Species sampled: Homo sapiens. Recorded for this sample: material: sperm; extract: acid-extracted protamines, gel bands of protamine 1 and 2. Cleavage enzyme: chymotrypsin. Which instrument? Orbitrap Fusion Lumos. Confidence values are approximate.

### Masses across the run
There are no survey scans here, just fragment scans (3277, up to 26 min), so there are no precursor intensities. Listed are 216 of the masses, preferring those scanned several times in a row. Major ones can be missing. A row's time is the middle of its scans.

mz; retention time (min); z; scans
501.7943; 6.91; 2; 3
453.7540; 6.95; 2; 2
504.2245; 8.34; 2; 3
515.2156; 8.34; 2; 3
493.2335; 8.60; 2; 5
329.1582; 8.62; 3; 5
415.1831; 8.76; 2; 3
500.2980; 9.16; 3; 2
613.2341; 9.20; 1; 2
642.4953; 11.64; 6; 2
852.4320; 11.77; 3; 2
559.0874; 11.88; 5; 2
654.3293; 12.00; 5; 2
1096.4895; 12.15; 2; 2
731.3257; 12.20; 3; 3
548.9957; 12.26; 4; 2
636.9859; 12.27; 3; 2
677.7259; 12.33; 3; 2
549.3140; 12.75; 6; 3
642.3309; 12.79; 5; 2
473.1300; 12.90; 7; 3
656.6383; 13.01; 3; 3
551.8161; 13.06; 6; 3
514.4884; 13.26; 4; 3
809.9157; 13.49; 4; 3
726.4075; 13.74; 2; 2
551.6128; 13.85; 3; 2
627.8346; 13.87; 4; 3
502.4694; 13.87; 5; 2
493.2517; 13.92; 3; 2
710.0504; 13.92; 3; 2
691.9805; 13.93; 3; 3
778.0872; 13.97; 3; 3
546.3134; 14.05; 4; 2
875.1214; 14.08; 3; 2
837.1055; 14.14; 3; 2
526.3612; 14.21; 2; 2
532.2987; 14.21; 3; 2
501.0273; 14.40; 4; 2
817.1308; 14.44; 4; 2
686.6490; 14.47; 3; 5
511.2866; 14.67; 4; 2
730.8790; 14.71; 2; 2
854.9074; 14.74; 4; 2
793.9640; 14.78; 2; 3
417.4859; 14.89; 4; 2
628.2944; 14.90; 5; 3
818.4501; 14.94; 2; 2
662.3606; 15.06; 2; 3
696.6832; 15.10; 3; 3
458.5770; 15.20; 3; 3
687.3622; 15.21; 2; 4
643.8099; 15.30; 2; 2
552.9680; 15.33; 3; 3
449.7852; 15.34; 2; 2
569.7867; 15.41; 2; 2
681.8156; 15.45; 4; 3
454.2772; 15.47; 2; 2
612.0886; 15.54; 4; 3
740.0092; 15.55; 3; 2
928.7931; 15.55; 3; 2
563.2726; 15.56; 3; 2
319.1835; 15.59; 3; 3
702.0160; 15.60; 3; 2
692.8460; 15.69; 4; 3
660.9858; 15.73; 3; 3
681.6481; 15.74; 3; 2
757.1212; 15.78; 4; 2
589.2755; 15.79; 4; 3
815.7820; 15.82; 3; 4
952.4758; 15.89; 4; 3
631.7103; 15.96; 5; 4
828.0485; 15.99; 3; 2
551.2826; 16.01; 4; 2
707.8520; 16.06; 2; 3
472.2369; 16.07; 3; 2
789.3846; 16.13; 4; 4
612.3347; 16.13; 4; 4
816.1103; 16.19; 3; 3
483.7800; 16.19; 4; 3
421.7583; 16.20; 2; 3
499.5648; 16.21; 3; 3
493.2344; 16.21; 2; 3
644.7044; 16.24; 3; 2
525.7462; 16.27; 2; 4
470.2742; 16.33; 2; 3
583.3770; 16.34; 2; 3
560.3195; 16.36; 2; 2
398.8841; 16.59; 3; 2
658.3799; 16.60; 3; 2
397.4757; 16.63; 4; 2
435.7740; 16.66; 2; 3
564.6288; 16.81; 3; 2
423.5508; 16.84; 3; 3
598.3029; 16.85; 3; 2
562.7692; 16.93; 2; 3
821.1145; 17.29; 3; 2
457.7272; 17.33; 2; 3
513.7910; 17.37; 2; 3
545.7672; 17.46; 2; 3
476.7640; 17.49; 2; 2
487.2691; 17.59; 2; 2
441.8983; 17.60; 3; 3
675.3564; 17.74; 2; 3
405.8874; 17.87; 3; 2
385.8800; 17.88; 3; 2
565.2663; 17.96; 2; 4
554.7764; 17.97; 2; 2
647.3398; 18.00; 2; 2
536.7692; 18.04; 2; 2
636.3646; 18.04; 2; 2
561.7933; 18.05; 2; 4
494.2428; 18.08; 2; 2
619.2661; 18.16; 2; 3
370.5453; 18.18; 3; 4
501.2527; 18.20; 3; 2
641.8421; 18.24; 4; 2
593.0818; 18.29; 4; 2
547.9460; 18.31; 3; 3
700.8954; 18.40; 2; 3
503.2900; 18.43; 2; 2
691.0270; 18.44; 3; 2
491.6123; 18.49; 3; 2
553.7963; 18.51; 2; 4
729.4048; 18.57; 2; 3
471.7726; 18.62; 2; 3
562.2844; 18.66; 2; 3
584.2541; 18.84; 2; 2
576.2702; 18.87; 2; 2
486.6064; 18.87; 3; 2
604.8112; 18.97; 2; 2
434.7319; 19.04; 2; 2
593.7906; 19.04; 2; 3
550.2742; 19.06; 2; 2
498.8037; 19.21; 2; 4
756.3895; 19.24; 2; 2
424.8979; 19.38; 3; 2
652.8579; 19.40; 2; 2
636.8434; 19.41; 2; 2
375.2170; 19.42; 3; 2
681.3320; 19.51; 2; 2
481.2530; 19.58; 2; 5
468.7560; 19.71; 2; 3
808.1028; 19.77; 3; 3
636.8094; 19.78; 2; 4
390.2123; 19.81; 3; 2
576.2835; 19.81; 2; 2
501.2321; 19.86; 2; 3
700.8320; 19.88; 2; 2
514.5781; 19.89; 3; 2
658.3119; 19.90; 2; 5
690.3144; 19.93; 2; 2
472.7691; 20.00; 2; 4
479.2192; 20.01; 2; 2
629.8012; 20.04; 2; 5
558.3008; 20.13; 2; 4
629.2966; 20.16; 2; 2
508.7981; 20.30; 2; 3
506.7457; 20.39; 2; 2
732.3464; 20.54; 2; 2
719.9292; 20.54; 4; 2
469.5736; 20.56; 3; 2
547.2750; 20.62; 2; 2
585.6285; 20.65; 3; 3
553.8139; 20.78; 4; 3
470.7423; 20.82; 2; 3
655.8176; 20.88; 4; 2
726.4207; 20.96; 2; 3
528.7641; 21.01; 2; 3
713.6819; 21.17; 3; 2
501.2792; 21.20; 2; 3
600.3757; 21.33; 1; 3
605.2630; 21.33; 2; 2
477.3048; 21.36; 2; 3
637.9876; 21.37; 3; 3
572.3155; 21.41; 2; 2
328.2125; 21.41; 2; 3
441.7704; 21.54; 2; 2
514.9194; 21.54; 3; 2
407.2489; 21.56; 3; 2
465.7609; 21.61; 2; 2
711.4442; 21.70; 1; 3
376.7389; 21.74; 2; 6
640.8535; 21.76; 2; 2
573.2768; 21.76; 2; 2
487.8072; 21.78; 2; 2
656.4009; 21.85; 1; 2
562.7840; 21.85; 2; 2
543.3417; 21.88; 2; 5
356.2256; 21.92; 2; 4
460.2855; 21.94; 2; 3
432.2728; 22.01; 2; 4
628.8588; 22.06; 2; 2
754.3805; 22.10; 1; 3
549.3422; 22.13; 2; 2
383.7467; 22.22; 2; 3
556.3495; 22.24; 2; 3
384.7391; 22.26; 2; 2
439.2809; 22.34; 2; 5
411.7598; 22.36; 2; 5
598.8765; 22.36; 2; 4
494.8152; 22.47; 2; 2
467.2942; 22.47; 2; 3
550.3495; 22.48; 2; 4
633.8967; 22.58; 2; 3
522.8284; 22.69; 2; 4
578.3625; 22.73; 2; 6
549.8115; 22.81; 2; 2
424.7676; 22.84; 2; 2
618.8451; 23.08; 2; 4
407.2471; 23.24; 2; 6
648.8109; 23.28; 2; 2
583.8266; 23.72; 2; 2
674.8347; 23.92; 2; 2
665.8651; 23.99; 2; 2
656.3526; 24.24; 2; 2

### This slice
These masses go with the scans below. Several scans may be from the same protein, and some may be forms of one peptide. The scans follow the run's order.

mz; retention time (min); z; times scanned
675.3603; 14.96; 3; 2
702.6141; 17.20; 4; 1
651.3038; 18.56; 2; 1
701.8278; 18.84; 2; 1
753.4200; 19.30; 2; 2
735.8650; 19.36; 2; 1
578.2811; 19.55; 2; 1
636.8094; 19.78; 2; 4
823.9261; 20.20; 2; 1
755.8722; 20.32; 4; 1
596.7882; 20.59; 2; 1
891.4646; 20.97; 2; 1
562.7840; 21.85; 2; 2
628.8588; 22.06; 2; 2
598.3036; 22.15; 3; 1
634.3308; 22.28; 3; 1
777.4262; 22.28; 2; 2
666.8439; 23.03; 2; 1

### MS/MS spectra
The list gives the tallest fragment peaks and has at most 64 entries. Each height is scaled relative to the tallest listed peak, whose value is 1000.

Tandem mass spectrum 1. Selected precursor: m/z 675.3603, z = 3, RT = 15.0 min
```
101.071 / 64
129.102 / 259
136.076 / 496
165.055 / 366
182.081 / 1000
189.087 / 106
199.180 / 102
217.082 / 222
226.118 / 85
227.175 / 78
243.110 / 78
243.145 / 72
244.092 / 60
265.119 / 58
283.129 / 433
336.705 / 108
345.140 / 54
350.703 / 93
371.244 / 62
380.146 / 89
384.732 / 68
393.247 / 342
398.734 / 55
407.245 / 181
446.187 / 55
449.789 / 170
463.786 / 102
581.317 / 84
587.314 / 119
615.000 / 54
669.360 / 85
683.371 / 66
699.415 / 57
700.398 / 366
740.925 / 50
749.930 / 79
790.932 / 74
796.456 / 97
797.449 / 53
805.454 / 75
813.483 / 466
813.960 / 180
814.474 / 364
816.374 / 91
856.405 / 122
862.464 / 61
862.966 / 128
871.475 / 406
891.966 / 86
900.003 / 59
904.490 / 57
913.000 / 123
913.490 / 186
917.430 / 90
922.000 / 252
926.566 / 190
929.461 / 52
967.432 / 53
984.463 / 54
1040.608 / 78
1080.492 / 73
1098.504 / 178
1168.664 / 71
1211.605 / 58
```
Annotated peaks:
imm. Q 101.071
imm. Y 136.076
y1+ 182.081
int. SE-CO 189.087
int. IL-CO 199.180
int. SE 217.082
b2-NH3+ 226.118
int. IL 227.175
int. NQ 243.110
b2+ 243.145
int. QD 244.092
y2-H2O+ 265.119
y2+ 283.129
int. TQD 345.140
b6++ 350.703
y3-H2O+ 380.146
b7-NH3++ 398.734
b7++ 407.245
int. TTQD 446.187
b8++ 463.786
b5+ 587.314
precursor-H2O+++ 669.360
b6-NH3+ 683.371
b12++ 699.415
b6+ 700.398
b13-H2O++ 740.925
b13++ 749.930
b7-NH3+ 796.456
b14-NH3++ 805.454
b7+ 813.483
b14++ 813.960
y7+ 856.405
b15-H2O++ 862.464
b15-NH3++ 862.966
b15++ 871.475
b16-H2O++ 913.000
b16-NH3++ 913.490
b16++ 922.000
b8+ 926.566
y8-NH3+ 967.432
y8+ 984.463
b9+ 1040.608
y9-H2O+ 1080.492
y9+ 1098.504
b10+ 1168.664
Sequence: KNKSEILLNQKTTQDTY
Certainty: confident, 99%
From: Cilia- and flagella-associated protein 276 (CFAP276, Q5T5A4)

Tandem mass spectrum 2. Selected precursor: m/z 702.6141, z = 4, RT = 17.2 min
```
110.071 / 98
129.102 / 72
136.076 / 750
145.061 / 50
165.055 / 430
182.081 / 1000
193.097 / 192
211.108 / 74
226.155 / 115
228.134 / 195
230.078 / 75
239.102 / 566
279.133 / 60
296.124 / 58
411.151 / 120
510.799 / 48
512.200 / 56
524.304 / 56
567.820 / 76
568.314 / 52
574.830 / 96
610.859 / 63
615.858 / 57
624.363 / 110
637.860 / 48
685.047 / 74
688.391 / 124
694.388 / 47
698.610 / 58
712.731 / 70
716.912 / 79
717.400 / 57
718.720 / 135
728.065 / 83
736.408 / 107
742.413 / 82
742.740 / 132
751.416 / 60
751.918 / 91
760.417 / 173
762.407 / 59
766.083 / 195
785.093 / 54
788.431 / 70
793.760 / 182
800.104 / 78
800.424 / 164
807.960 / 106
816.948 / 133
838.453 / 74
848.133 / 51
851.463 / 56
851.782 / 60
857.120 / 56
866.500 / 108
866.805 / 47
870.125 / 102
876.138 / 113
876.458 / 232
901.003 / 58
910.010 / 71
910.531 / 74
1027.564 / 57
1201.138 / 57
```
Annotated peaks:
imm. H 110.071
imm. Y 136.076
int. GS 145.061
y1+ 182.081
b2-NH3+ 211.108
int. PK 226.155
b2+ 228.134
int. N[Deamidated]GG 230.078
y2+ 239.102
y3+ 296.124
y4+ 411.151
y5+ 512.200
b9++ 524.304
b10++ 567.820
b11-NH3++ 615.858
b11++ 624.363
b19+++ 685.047
b12++ 688.391
b13++ 716.912
b20+++ 718.720
b21+++ 742.413
b14-H2O++ 751.416
b14-H2O++ M+1 751.918
b14++ 760.417
b22+++ 766.083
b15-H2O++ 807.960
b15++ 816.948
b25+++ 857.120
b16++ 866.500
b26+++ 876.138
b17-H2O++ 901.003
b17++ 910.010
b8+ 910.531
Sequence: INPKKESIHSIQGSIVSPHTAATN[Deamidated]GGY
Certainty: confident, 98%
From: Cilia- and flagella-associated protein 276 (CFAP276, Q5T5A4)

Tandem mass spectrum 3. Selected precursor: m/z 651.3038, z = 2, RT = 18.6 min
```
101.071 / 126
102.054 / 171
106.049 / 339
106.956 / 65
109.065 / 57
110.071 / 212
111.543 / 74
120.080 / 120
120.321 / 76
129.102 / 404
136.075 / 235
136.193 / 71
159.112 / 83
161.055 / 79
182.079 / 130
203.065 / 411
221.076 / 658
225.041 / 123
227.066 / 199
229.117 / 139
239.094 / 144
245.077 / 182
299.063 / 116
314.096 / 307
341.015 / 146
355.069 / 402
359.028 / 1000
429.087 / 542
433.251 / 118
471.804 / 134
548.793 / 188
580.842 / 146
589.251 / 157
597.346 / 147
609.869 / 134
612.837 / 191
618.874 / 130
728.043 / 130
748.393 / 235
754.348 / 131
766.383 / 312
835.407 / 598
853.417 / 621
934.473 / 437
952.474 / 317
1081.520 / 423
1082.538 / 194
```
Annotated peaks:
imm. E 102.054
y1+ 106.049
imm. H 110.071
imm. F 120.080
y2-H2O+ 203.065
y2+ 221.076
int. ED-H2O 227.066
int. VE 229.117
int. ED 245.077
b4+ 433.251
y6-H2O+ 589.251
b7+ 766.383
b8-H2O+ 835.407
b8+ 853.417
b9-H2O+ 934.473
b9+ 952.474
b10+ 1081.520
Sequence: VPVHFDASVEDS
Certainty: confident, 99%
From: Ribonuclease pancreatic (RNASE1, P07998)

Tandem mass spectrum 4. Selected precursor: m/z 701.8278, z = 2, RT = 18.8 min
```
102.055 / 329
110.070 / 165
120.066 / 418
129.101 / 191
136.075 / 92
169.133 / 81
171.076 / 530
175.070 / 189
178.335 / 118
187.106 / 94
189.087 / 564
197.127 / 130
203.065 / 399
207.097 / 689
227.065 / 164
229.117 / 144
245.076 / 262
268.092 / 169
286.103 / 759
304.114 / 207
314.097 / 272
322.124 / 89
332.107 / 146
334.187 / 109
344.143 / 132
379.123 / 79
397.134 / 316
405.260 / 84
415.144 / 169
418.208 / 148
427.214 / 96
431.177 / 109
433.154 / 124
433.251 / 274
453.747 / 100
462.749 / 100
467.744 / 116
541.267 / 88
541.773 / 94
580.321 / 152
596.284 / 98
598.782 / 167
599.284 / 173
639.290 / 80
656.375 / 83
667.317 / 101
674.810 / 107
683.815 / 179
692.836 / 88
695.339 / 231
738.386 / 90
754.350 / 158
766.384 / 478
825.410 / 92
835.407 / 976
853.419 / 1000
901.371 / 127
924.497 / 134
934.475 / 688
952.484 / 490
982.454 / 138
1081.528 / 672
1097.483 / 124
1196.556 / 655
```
Compared with scan 3, the neutral mass is about 101.05 Da heavier. Shared peaks include scan 3's b4+, b7+, b8+, b9+ and b10+. Moved by the same mass: scan 3's y1+ to 207.097 (y2+ here), y2+ to 322.124 (y3+ here).
Annotated peaks:
y1-H2O+ 102.055
imm. H 110.070
y1+ 120.066
a2+ 169.133
int. DS-CO 175.070
int. SV 187.106
y2-H2O+ 189.087
b2+ 197.127
int. DS 203.065
y2+ 207.097
int. ED-H2O 227.065
int. VE 229.117
int. ED 245.076
y3-H2O+ 304.114
int. EDS-H2O 314.097
y3+ 322.124
int. EDS 332.107
int. PVH 334.187
int. VED 344.143
a4+ 405.260
b8-H2O++ 418.208
b8++ 427.214
int. SVED 431.177
y4-H2O+ 433.154
b4+ 433.251
b9-H2O++ 467.744
b10++ 541.267
b10++ M+1 541.773
b5+ 580.321
int. PVHFD 596.284
b11++ 598.782
b11++ M+1 599.284
int. PVHFDA 667.317
a7+ 738.386
b7+ 766.384
b8-H2O+ 835.407
b8+ 853.419
a9+ 924.497
b9-H2O+ 934.475
b9+ 952.484
b10+ 1081.528
b11+ 1196.556
Sequence: VPVHFDASVEDST
Certainty: confident, 99%
From: Ribonuclease pancreatic (RNASE1, P07998)

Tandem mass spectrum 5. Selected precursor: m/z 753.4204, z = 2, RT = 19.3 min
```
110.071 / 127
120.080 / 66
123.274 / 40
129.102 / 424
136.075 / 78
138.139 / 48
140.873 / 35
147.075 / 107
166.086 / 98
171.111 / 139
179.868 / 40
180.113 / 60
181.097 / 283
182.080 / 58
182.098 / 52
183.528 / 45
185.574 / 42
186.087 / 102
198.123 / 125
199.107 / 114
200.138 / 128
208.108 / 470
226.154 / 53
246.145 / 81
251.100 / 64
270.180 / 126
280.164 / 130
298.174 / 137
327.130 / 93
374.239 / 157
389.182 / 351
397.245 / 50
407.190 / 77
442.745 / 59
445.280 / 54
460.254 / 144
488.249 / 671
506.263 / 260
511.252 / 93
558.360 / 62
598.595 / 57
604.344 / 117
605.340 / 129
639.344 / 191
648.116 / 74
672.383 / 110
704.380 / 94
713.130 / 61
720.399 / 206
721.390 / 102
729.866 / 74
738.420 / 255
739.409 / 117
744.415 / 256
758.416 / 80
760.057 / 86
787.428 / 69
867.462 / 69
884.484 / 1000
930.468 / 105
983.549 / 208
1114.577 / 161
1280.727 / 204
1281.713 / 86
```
Annotated peaks:
y1+ 147.075
int. PT-CO 171.111
int. PT-H2O 181.097
int. PT-H2O M+1 182.098
a2+ 198.123
int. PT 199.107
int. AK 200.138
b2-H2O+ 208.108
y2+ 246.145
int. PTV-H2O 280.164
int. PTV 298.174
int. PGGD 327.130
y3+ 374.239
int. PTVV 397.245
b4-NH3+ 407.190
y9++ 442.745
y4+ 445.280
b5-NH3+ 506.263
int. PGGDLA 511.252
y5+ 558.360
b6-H2O+ 604.344
precursor-H2O++ 744.415
b8-H2O+ 758.416
y8+ 787.428
y9-NH3+ 867.462
y9+ 884.484
b10-H2O+ 930.468
y10+ 983.549
b12-H2O+ 1114.577
y13+ 1280.727
Sequence: QPPTVVPGGDLAKVQ
Certainty: confident, 99%
From: Tubulin alpha-3C chain (TUBA3C, P0DPH7) (or a close relative)

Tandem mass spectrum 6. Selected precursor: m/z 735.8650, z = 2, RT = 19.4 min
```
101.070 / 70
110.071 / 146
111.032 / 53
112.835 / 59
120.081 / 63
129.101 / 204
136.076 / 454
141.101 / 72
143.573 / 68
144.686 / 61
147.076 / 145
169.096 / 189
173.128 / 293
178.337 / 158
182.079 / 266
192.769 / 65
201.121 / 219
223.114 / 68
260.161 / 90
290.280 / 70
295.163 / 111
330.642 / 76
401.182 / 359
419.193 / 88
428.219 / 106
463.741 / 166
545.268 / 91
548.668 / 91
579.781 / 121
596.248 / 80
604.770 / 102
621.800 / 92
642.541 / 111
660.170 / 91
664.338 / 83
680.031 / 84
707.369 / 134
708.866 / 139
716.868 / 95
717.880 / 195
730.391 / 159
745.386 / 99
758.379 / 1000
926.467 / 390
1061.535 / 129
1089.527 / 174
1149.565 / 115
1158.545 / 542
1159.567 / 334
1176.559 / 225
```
Annotated peaks:
imm. Y 136.076
int. AP-CO 141.101
int. AP 169.096
a2+ 173.128
y1+ 182.079
b2+ 201.121
y2+ 295.163
int. PAYS 419.193
b9++ 428.219
b10++ 463.741
y4+ 545.268
b12-H2O++ 579.781
b8+ 758.379
b10+ 926.467
a11+ 1061.535
b11+ 1089.527
b12-H2O+ 1158.545
b12+ 1176.559
Sequence: TVRGTDGAPAYSIY
Certainty: confident, 99%
From: Ciliary microtubule associated protein 1B (CIMAP1B, A8MYP8)

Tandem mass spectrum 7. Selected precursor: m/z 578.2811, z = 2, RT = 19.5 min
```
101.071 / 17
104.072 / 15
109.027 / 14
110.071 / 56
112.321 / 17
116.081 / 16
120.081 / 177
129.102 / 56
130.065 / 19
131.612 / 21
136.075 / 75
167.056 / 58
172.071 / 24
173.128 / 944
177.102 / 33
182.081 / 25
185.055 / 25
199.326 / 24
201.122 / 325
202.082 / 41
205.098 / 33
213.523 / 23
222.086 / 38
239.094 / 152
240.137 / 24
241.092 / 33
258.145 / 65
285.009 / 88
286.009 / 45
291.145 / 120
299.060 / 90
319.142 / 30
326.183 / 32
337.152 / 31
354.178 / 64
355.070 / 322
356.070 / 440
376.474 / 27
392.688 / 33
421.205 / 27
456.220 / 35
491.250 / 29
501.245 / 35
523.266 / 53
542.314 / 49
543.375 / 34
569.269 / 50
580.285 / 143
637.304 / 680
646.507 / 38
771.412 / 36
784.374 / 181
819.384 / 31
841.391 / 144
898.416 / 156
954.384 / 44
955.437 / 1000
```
Annotated peaks:
imm. F 120.081
int. GGG 172.071
a2+ 173.128
b2+ 201.122
int. GGS 202.082
y2-H2O+ 205.098
b3-H2O+ 240.137
b3+ 258.145
int. GGGF 319.142
b5-H2O+ 354.178
y8++ 392.688
y9++ 421.205
b6-H2O+ 501.245
y5+ 523.266
precursor-H2O++ 569.269
y6+ 580.285
y7+ 637.304
y8+ 784.374
y9+ 841.391
y10+ 898.416
y11+ 955.437
Sequence: SLGGGFGGGSRGF
Certainty: confident, 99%
From: Keratin, type I cytoskeletal 9 (KRT9, P35527) (or a close relative), a common contaminant

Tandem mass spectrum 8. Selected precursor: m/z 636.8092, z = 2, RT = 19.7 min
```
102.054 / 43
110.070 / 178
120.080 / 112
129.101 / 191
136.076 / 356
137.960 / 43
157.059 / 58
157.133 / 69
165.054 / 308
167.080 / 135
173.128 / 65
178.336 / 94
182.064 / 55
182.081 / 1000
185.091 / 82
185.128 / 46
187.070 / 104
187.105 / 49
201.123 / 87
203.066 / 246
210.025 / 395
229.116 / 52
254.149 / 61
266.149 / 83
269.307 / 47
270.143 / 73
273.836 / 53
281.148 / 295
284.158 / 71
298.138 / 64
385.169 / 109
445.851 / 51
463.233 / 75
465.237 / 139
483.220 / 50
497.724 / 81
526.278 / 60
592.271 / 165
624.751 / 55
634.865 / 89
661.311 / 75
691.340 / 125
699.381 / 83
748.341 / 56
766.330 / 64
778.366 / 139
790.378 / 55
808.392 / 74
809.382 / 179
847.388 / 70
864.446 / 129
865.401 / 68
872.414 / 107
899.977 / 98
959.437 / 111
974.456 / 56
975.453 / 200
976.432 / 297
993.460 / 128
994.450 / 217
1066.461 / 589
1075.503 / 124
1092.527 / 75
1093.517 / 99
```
Annotated peaks:
imm. F 120.080
imm. Y 136.076
y1+ 182.081
b2+ 203.066
int. PSV-H2O 266.149
y2+ 281.148
int. PSV 284.158
y4+ 465.237
b6+ 661.311
b7-H2O+ 790.378
b7+ 808.392
b9-H2O+ 974.456
b9-NH3+ 975.453
Sequence: SDKTTQFPSVY
Certainty: confident, 99%
From: Isoform 3 of Calcium-binding tyrosine phosphorylation-regulated protein (CABYR, O75952-3) (or a close relative)

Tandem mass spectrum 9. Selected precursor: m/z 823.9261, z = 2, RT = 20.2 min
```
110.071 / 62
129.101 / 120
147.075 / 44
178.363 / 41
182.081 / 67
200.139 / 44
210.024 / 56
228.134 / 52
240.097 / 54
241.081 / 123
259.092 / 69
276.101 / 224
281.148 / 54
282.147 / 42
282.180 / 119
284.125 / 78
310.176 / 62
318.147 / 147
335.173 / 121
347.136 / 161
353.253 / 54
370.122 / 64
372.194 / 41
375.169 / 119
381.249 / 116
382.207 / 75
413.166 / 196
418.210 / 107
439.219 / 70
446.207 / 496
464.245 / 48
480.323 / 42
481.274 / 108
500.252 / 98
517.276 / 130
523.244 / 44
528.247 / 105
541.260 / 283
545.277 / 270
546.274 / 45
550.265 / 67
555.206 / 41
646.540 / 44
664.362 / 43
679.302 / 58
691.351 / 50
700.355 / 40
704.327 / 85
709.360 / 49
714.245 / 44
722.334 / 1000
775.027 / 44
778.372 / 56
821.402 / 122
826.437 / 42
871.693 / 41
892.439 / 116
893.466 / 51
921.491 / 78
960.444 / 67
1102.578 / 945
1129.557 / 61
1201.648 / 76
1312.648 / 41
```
Annotated peaks:
y1+ 182.081
int. QV-CO 200.139
int. QV 228.134
int. M[Oxidation]Q 276.101
int. PIA 282.180
int. PAD 284.125
y2+ 310.176
b3+ 318.147
int. AM[Oxidation]Q 347.136
int. M[Oxidation]QV 375.169
int. VPIA 381.249
b4-CH4SO+ 382.207
int. PADE 413.166
a4+ 418.210
y3+ 439.219
b4+ 446.207
b5-CH4SO+ 481.274
a5+ 517.276
b5-NH3+ 528.247
int. PADEK 541.260
b5+ 545.277
y6-H2O+ 704.327
y6+ 722.334
y7+ 821.402
y8+ 892.439
y10+ 1102.578
y11+ 1201.648
Sequence: VAM[Oxidation]QVPIAVPADEKY
Certainty: confident, 99%
From: Isoform 3 of Calcium-binding tyrosine phosphorylation-regulated protein (CABYR, O75952-3)

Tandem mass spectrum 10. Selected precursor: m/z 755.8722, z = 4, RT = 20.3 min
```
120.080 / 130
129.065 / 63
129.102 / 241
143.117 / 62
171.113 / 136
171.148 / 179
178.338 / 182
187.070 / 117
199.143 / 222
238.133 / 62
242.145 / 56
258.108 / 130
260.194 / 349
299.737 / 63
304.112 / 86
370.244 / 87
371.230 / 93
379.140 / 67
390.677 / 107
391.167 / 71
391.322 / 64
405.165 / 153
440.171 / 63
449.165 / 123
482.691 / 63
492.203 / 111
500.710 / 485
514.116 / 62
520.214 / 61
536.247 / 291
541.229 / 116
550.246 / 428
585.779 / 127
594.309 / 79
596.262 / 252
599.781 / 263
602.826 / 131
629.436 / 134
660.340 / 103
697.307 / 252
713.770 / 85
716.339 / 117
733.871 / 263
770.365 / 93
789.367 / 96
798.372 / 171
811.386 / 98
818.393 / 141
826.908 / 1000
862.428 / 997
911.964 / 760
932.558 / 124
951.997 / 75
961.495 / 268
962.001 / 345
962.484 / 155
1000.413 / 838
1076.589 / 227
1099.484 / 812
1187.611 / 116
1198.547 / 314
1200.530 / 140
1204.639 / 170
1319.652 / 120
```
Annotated peaks:
imm. F 120.080
int. AG 129.065
int. VA-CO 143.117
int. VA 171.113
int. VV-CO 171.148
int. GE 187.070
int. VV 199.143
int. AGE 258.108
y2+ 260.194
int. TSD 304.112
y3-H2O+ 370.244
y3-NH3+ 371.230
b8-H2O++ 390.677
b4+ 440.171
int. GEFD 449.165
b10++ 500.710
b11++ 550.246
y11-NH3++ 594.309
b6+ 596.262
b12++ 599.781
y11++ 602.826
y5+ 629.436
y12++ 660.340
b7+ 697.307
y13++ 733.871
y15-NH3++ 818.393
y15++ 826.908
y16++ 862.428
y17++ 911.964
y8+ 932.558
y18++ 961.495
y18++ M+1 962.001
b10+ 1000.413
y10+ 1076.589
b11+ 1099.484
y11-NH3+ 1187.611
b12+ 1198.547
y11+ 1204.639
Sequence: AAHC[Carbamidomethyl]GVTTSDVVVAGEFDQGSSSEKIQKL
Certainty: confident, 99%
From: Chymotrypsinogen A (P00766, Bos taurus), a common contaminant

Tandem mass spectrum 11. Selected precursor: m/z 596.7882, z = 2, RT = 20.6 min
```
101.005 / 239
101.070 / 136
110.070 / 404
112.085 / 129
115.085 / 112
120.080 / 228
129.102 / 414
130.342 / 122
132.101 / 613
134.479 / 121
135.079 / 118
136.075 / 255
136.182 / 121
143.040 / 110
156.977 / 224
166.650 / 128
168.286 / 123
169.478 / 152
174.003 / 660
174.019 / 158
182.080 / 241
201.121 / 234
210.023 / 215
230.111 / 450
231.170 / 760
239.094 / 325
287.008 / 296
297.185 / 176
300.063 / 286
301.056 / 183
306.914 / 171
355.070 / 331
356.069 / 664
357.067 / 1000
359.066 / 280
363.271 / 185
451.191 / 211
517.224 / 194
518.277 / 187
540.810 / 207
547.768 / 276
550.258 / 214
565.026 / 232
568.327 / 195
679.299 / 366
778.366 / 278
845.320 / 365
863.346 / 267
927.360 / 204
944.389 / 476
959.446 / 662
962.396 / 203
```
Annotated peaks:
y1+ 132.101
b2+ 201.121
y2+ 231.170
b5+ 517.224
b9-H2O+ 845.320
b9+ 863.346
b10-H2O+ 944.389
b10+ 962.396
Sequence: LSSNDDSGSVVL
Certainty: probable, 90%
From: Pepsin A (PGA, P00791, Sus scrofa), a common contaminant

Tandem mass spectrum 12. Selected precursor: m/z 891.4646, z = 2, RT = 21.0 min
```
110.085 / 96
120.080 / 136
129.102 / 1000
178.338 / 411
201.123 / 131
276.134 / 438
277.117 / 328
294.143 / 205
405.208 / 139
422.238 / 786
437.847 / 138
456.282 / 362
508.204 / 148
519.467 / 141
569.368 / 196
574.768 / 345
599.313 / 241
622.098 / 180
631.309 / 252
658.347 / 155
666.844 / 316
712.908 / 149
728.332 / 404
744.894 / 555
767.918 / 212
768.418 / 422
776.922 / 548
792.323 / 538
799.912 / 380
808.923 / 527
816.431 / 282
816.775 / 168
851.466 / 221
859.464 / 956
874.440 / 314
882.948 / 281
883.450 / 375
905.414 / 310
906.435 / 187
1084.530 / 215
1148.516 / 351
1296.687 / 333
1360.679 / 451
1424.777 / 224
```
Annotated peaks:
imm. F 120.080
y2-H2O+ 276.134
y2-NH3+ 277.117
y2+ 294.143
y3-NH3+ 405.208
y3+ 422.238
int. KDLV 456.282
b10++ 574.768
b11++ 631.309
b7-CH4SO+ 728.332
b13++ 744.894
b7+ 792.323
b14-H2O++ 799.912
b14++ 808.923
precursor-CH4SO++ 859.464
precursor-NH3++ 882.948
precursor-NH3++ M+1 883.450
b8+ 905.414
b10-CH4SO+ 1084.530
b10+ 1148.516
b12-CH4SO+ 1296.687
b12+ 1360.679
b13-CH4SO+ 1424.777
Sequence: RGNTTM[Oxidation]DIKDLVKQF
Certainty: confident, 99%
From: Isoform 3 of Calcium-binding tyrosine phosphorylation-regulated protein (CABYR, O75952-3) (or a close relative)

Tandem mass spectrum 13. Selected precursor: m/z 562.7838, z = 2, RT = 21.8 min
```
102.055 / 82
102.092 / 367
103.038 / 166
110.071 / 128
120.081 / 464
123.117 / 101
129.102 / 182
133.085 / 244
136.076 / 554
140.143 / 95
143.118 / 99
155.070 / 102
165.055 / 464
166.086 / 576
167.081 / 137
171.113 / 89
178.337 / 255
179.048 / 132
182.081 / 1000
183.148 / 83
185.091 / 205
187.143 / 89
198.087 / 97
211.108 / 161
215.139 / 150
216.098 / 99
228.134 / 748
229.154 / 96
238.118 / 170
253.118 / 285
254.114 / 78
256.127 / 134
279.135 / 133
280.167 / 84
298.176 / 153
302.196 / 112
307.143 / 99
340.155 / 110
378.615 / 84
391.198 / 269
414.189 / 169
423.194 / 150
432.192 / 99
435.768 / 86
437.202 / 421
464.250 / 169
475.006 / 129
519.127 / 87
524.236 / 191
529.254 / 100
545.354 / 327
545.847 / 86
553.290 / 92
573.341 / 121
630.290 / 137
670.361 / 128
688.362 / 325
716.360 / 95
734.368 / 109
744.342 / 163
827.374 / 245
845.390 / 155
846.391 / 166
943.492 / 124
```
Annotated peaks:
imm. Y 136.076
y1+ 182.081
b2-NH3+ 211.108
b2+ 228.134
int. PSA-H2O 238.118
y2+ 253.118
int. PSA 256.127
int. PLS-H2O 280.167
int. PLS 298.176
y3+ 340.155
b3+ 391.198
y4+ 437.202
y5+ 524.236
b6-H2O+ 670.361
b6+ 688.362
y7-H2O+ 716.360
y7+ 734.368
b9+ 943.492
Sequence: VQYPLSPSAY
Certainty: confident, 99%
From: Pepsin A (PGA, P00791, Sus scrofa), a common contaminant

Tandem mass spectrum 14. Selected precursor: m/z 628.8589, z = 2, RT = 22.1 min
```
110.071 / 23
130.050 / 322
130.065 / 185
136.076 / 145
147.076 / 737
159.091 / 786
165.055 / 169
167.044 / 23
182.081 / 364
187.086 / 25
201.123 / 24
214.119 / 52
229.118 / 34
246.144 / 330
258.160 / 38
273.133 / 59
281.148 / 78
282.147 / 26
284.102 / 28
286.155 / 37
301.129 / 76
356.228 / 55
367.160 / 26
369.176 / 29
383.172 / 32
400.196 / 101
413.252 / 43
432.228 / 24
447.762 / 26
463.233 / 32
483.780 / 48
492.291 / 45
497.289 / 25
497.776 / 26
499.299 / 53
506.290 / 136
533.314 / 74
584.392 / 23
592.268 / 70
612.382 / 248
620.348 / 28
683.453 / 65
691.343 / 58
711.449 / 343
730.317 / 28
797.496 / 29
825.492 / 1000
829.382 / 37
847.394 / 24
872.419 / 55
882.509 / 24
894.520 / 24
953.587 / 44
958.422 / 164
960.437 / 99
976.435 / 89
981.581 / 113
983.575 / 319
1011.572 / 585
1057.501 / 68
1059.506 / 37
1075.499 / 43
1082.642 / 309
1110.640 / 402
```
Annotated peaks:
y1-NH3+ 130.050
y1+ 147.076
imm. W 159.091
int. VT 201.123
int. VN 214.119
y2-NH3+ 229.118
y2+ 246.144
int. WV-CO 258.160
int. NW-CO 273.133
int. WV 286.155
int. NW 301.129
b7++ 356.228
int. VNW 400.196
b8++ 413.252
y3+ 432.228
b9-H2O++ 497.289
b9-NH3++ 497.776
b5+ 499.299
b9++ 506.290
b6+ 612.382
precursor-NH3++ 620.348
a7+ 683.453
b7+ 711.449
a8+ 797.496
b8+ 825.492
a9+ 983.575
b9+ 1011.572
a10+ 1082.642
b10+ 1110.640
Sequence: ARVTALVNWVQ
Certainty: confident, 99%
From: Chymotrypsinogen A (P00766, Bos taurus), a common contaminant

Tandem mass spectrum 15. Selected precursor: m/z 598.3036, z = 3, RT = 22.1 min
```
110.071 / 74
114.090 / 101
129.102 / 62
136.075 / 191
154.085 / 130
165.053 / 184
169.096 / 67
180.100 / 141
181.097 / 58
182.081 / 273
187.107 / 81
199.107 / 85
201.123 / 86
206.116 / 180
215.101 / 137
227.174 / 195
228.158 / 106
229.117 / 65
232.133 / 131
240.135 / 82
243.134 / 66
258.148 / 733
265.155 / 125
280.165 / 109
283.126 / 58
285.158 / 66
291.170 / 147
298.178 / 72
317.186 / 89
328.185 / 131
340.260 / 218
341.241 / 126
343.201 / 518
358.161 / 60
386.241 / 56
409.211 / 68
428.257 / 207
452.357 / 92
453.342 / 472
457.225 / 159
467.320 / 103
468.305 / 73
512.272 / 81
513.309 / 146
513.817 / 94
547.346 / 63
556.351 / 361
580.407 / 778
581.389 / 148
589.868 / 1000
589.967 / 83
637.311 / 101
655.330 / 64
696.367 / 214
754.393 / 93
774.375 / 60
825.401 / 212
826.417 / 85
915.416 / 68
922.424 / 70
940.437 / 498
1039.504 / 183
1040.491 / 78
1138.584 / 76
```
Annotated peaks:
imm. Y 136.075
y1+ 182.081
a2+ 187.107
b2+ 215.101
int. PTV-H2O 280.165
y2+ 283.126
int. PTV 298.178
b3+ 328.185
int. DLE 358.161
b4+ 457.225
int. PTVVD 512.272
b6-H2O+ 637.311
b6+ 655.330
y6+ 696.367
b7+ 754.393
y7+ 825.401
y8-H2O+ 922.424
y8+ 940.437
y9+ 1039.504
y10+ 1138.584
Sequence: VDLEPTVVDEVRTGTY
Certainty: confident, 99%
From: Tubulin alpha-3C chain (TUBA3C, P0DPH7) (or a close relative)

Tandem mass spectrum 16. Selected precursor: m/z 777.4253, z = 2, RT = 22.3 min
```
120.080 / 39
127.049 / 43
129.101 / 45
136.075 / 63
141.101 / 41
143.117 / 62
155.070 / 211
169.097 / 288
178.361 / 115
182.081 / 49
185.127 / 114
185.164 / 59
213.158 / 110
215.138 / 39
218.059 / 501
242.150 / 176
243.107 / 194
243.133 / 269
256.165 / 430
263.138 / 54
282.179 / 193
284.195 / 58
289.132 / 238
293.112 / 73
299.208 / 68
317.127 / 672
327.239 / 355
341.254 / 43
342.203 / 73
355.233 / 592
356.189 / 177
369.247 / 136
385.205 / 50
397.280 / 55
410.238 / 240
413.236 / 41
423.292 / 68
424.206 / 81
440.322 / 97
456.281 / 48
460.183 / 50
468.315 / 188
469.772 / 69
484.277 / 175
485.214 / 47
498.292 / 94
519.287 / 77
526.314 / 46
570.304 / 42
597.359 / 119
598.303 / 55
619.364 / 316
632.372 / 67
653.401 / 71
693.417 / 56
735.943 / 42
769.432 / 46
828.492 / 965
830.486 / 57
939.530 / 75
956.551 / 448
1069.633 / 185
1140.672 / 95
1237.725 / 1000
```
Annotated peaks:
int. PA-CO 141.101
int. PA 169.097
int. AI 185.127
int. VL-CO 185.164
int. VL 213.158
b2+ 218.059
int. IQ 242.150
int. PAI 282.179
a3+ 289.132
b3+ 317.127
int. PAIQ 410.238
y9-H2O++ 469.772
b5+ 485.214
y5+ 519.287
y10-H2O++ 526.314
a6+ 570.304
b6+ 598.303
y12++ 619.364
y6+ 632.372
y8+ 828.492
y9-NH3+ 939.530
y9+ 956.551
y10+ 1069.633
y11+ 1140.672
y12+ 1237.725
Sequence: C[Carbamidomethyl]GVPAIQPVLSGLSR
Certainty: confident, 99%
From: Chymotrypsinogen A (P00766, Bos taurus), a common contaminant

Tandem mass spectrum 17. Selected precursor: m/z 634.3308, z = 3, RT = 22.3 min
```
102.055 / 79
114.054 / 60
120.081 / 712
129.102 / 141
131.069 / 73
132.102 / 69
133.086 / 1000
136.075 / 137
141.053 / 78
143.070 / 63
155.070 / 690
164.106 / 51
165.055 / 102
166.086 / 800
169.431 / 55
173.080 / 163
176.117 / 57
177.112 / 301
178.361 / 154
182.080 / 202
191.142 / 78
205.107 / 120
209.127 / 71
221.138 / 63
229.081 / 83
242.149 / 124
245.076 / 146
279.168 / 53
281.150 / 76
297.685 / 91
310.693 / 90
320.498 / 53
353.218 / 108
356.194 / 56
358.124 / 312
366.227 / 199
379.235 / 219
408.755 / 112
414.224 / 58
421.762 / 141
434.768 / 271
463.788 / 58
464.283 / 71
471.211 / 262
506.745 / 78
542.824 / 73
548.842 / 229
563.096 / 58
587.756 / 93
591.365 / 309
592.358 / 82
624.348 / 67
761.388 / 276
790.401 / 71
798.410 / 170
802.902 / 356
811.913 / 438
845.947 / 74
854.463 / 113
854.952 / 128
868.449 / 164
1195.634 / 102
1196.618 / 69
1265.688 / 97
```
Annotated peaks:
imm. E 102.055
b1+ 114.054
imm. F 120.081
y1+ 166.086
b2+ 229.081
y2+ 279.168
b3+ 358.124
b4+ 471.211
b15++ 761.388
b16-H2O++ 802.902
b16++ 811.913
b17++ 868.449
b11+ 1195.634
Sequence: [Acetyl]-ADEIAKAQVARPGGDTIF
Certainty: probable, 90%
From: Adenosine 5'-monophosphoramidase HINT1 (HINT1, P49773)

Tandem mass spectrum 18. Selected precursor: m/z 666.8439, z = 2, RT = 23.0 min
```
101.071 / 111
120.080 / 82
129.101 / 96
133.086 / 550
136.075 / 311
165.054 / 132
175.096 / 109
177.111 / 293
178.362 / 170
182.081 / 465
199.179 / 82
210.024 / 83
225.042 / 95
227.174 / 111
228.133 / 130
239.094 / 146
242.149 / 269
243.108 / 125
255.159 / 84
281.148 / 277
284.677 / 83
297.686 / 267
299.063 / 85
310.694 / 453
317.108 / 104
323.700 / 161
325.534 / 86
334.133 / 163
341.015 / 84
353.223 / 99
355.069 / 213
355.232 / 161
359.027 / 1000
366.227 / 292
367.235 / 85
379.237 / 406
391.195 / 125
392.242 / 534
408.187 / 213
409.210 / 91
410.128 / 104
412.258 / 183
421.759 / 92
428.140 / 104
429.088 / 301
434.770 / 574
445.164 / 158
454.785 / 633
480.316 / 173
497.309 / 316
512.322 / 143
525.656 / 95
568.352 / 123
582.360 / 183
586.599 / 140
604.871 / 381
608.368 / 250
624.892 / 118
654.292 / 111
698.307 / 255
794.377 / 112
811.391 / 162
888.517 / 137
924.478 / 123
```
Annotated peaks:
imm. Q 101.071
imm. Y 136.075
y1+ 182.081
y2+ 281.148
b3+ 317.108
y3-H2O+ 391.195
y3+ 409.210
b4-NH3+ 428.140
b4+ 445.164
b7+ 698.307
b8+ 811.391
y8+ 888.517
b9+ 924.478
Sequence: SDNQPGVLIQVY
Certainty: confident, 99%
From: Heat shock 70 kDa protein 1A (HSPA1A, P0DMV8) (or a close relative)

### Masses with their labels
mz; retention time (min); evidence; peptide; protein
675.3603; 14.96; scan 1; KNKSEILLNQKTTQDTY; CFAP276
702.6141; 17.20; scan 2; INPKKESIHSIQGSIVSPHTAATN[Deamidated]GGY; CFAP276
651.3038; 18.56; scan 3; VPVHFDASVEDS; RNASE1
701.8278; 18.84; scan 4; VPVHFDASVEDST; RNASE1
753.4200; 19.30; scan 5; QPPTVVPGGDLAKVQ; TUBA3C (or a close relative)
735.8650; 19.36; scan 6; TVRGTDGAPAYSIY; CIMAP1B
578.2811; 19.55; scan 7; SLGGGFGGGSRGF; KRT9 (or a close relative), a contaminant
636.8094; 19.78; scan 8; SDKTTQFPSVY; CABYR (or a close relative)
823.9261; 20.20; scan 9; VAM[Oxidation]QVPIAVPADEKY; CABYR
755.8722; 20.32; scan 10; AAHC[Carbamidomethyl]GVTTSDVVVAGEFDQGSSSEKIQKL; Chymotrypsinogen A (P00766) of Bos taurus, a contaminant
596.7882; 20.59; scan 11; LSSNDDSGSVVL; PGA of Sus scrofa, a contaminant
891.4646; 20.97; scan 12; RGNTTM[Oxidation]DIKDLVKQF; CABYR (or a close relative)
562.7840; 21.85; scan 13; VQYPLSPSAY; PGA of Sus scrofa, a contaminant
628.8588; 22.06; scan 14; ARVTALVNWVQ; Chymotrypsinogen A (P00766) of Bos taurus, a contaminant
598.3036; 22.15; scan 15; VDLEPTVVDEVRTGTY; TUBA3C (or a close relative)
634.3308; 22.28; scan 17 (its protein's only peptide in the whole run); [Acetyl]-ADEIAKAQVARPGGDTIF; HINT1 (rests on one peptide)
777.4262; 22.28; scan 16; C[Carbamidomethyl]GVPAIQPVLSGLSR; Chymotrypsinogen A (P00766) of Bos taurus, a contaminant
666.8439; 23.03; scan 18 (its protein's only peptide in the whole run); SDNQPGVLIQVY; HSPA1A (or a close relative) (rests on one peptide)

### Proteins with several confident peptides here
- Scans 1 and 2: 2 peptides of Cilia- and flagella-associated protein 276 (CFAP276, Q5T5A4). These scans cover residues 88-104 and 132-158 of its 169 residues.
- Scans 3 and 4: 2 peptides of Ribonuclease pancreatic (RNASE1, P07998). These scans cover residues 144-156 of its 156 residues.
- Scans 5 and 15: 2 peptides of Tubulin alpha-3C chain (TUBA3C, P0DPH7). These scans cover residues 68-83 and 358-372 of its 450 residues. Each could also come from a close relative.
- Scans 8, 9 and 12: 3 peptides of Isoform 3 of Calcium-binding tyrosine phosphorylation-regulated protein (CABYR, O75952-3). These scans cover residues 48-62, 116-126 and 291-305 of its 379 residues. 2 of the peptides could also come from a close relative.
- Scans 10, 14 and 16: 3 peptides of Chymotrypsinogen A (P00766, Bos taurus), a common contaminant. These scans cover residues 1-15, 55-83 and 229-239 of its 245 residues.
- Scans 11 and 13: 2 peptides of Pepsin A (PGA, P00791, Sus scrofa), a common contaminant. These scans cover residues 214-225 and 324-333 of its 385 residues.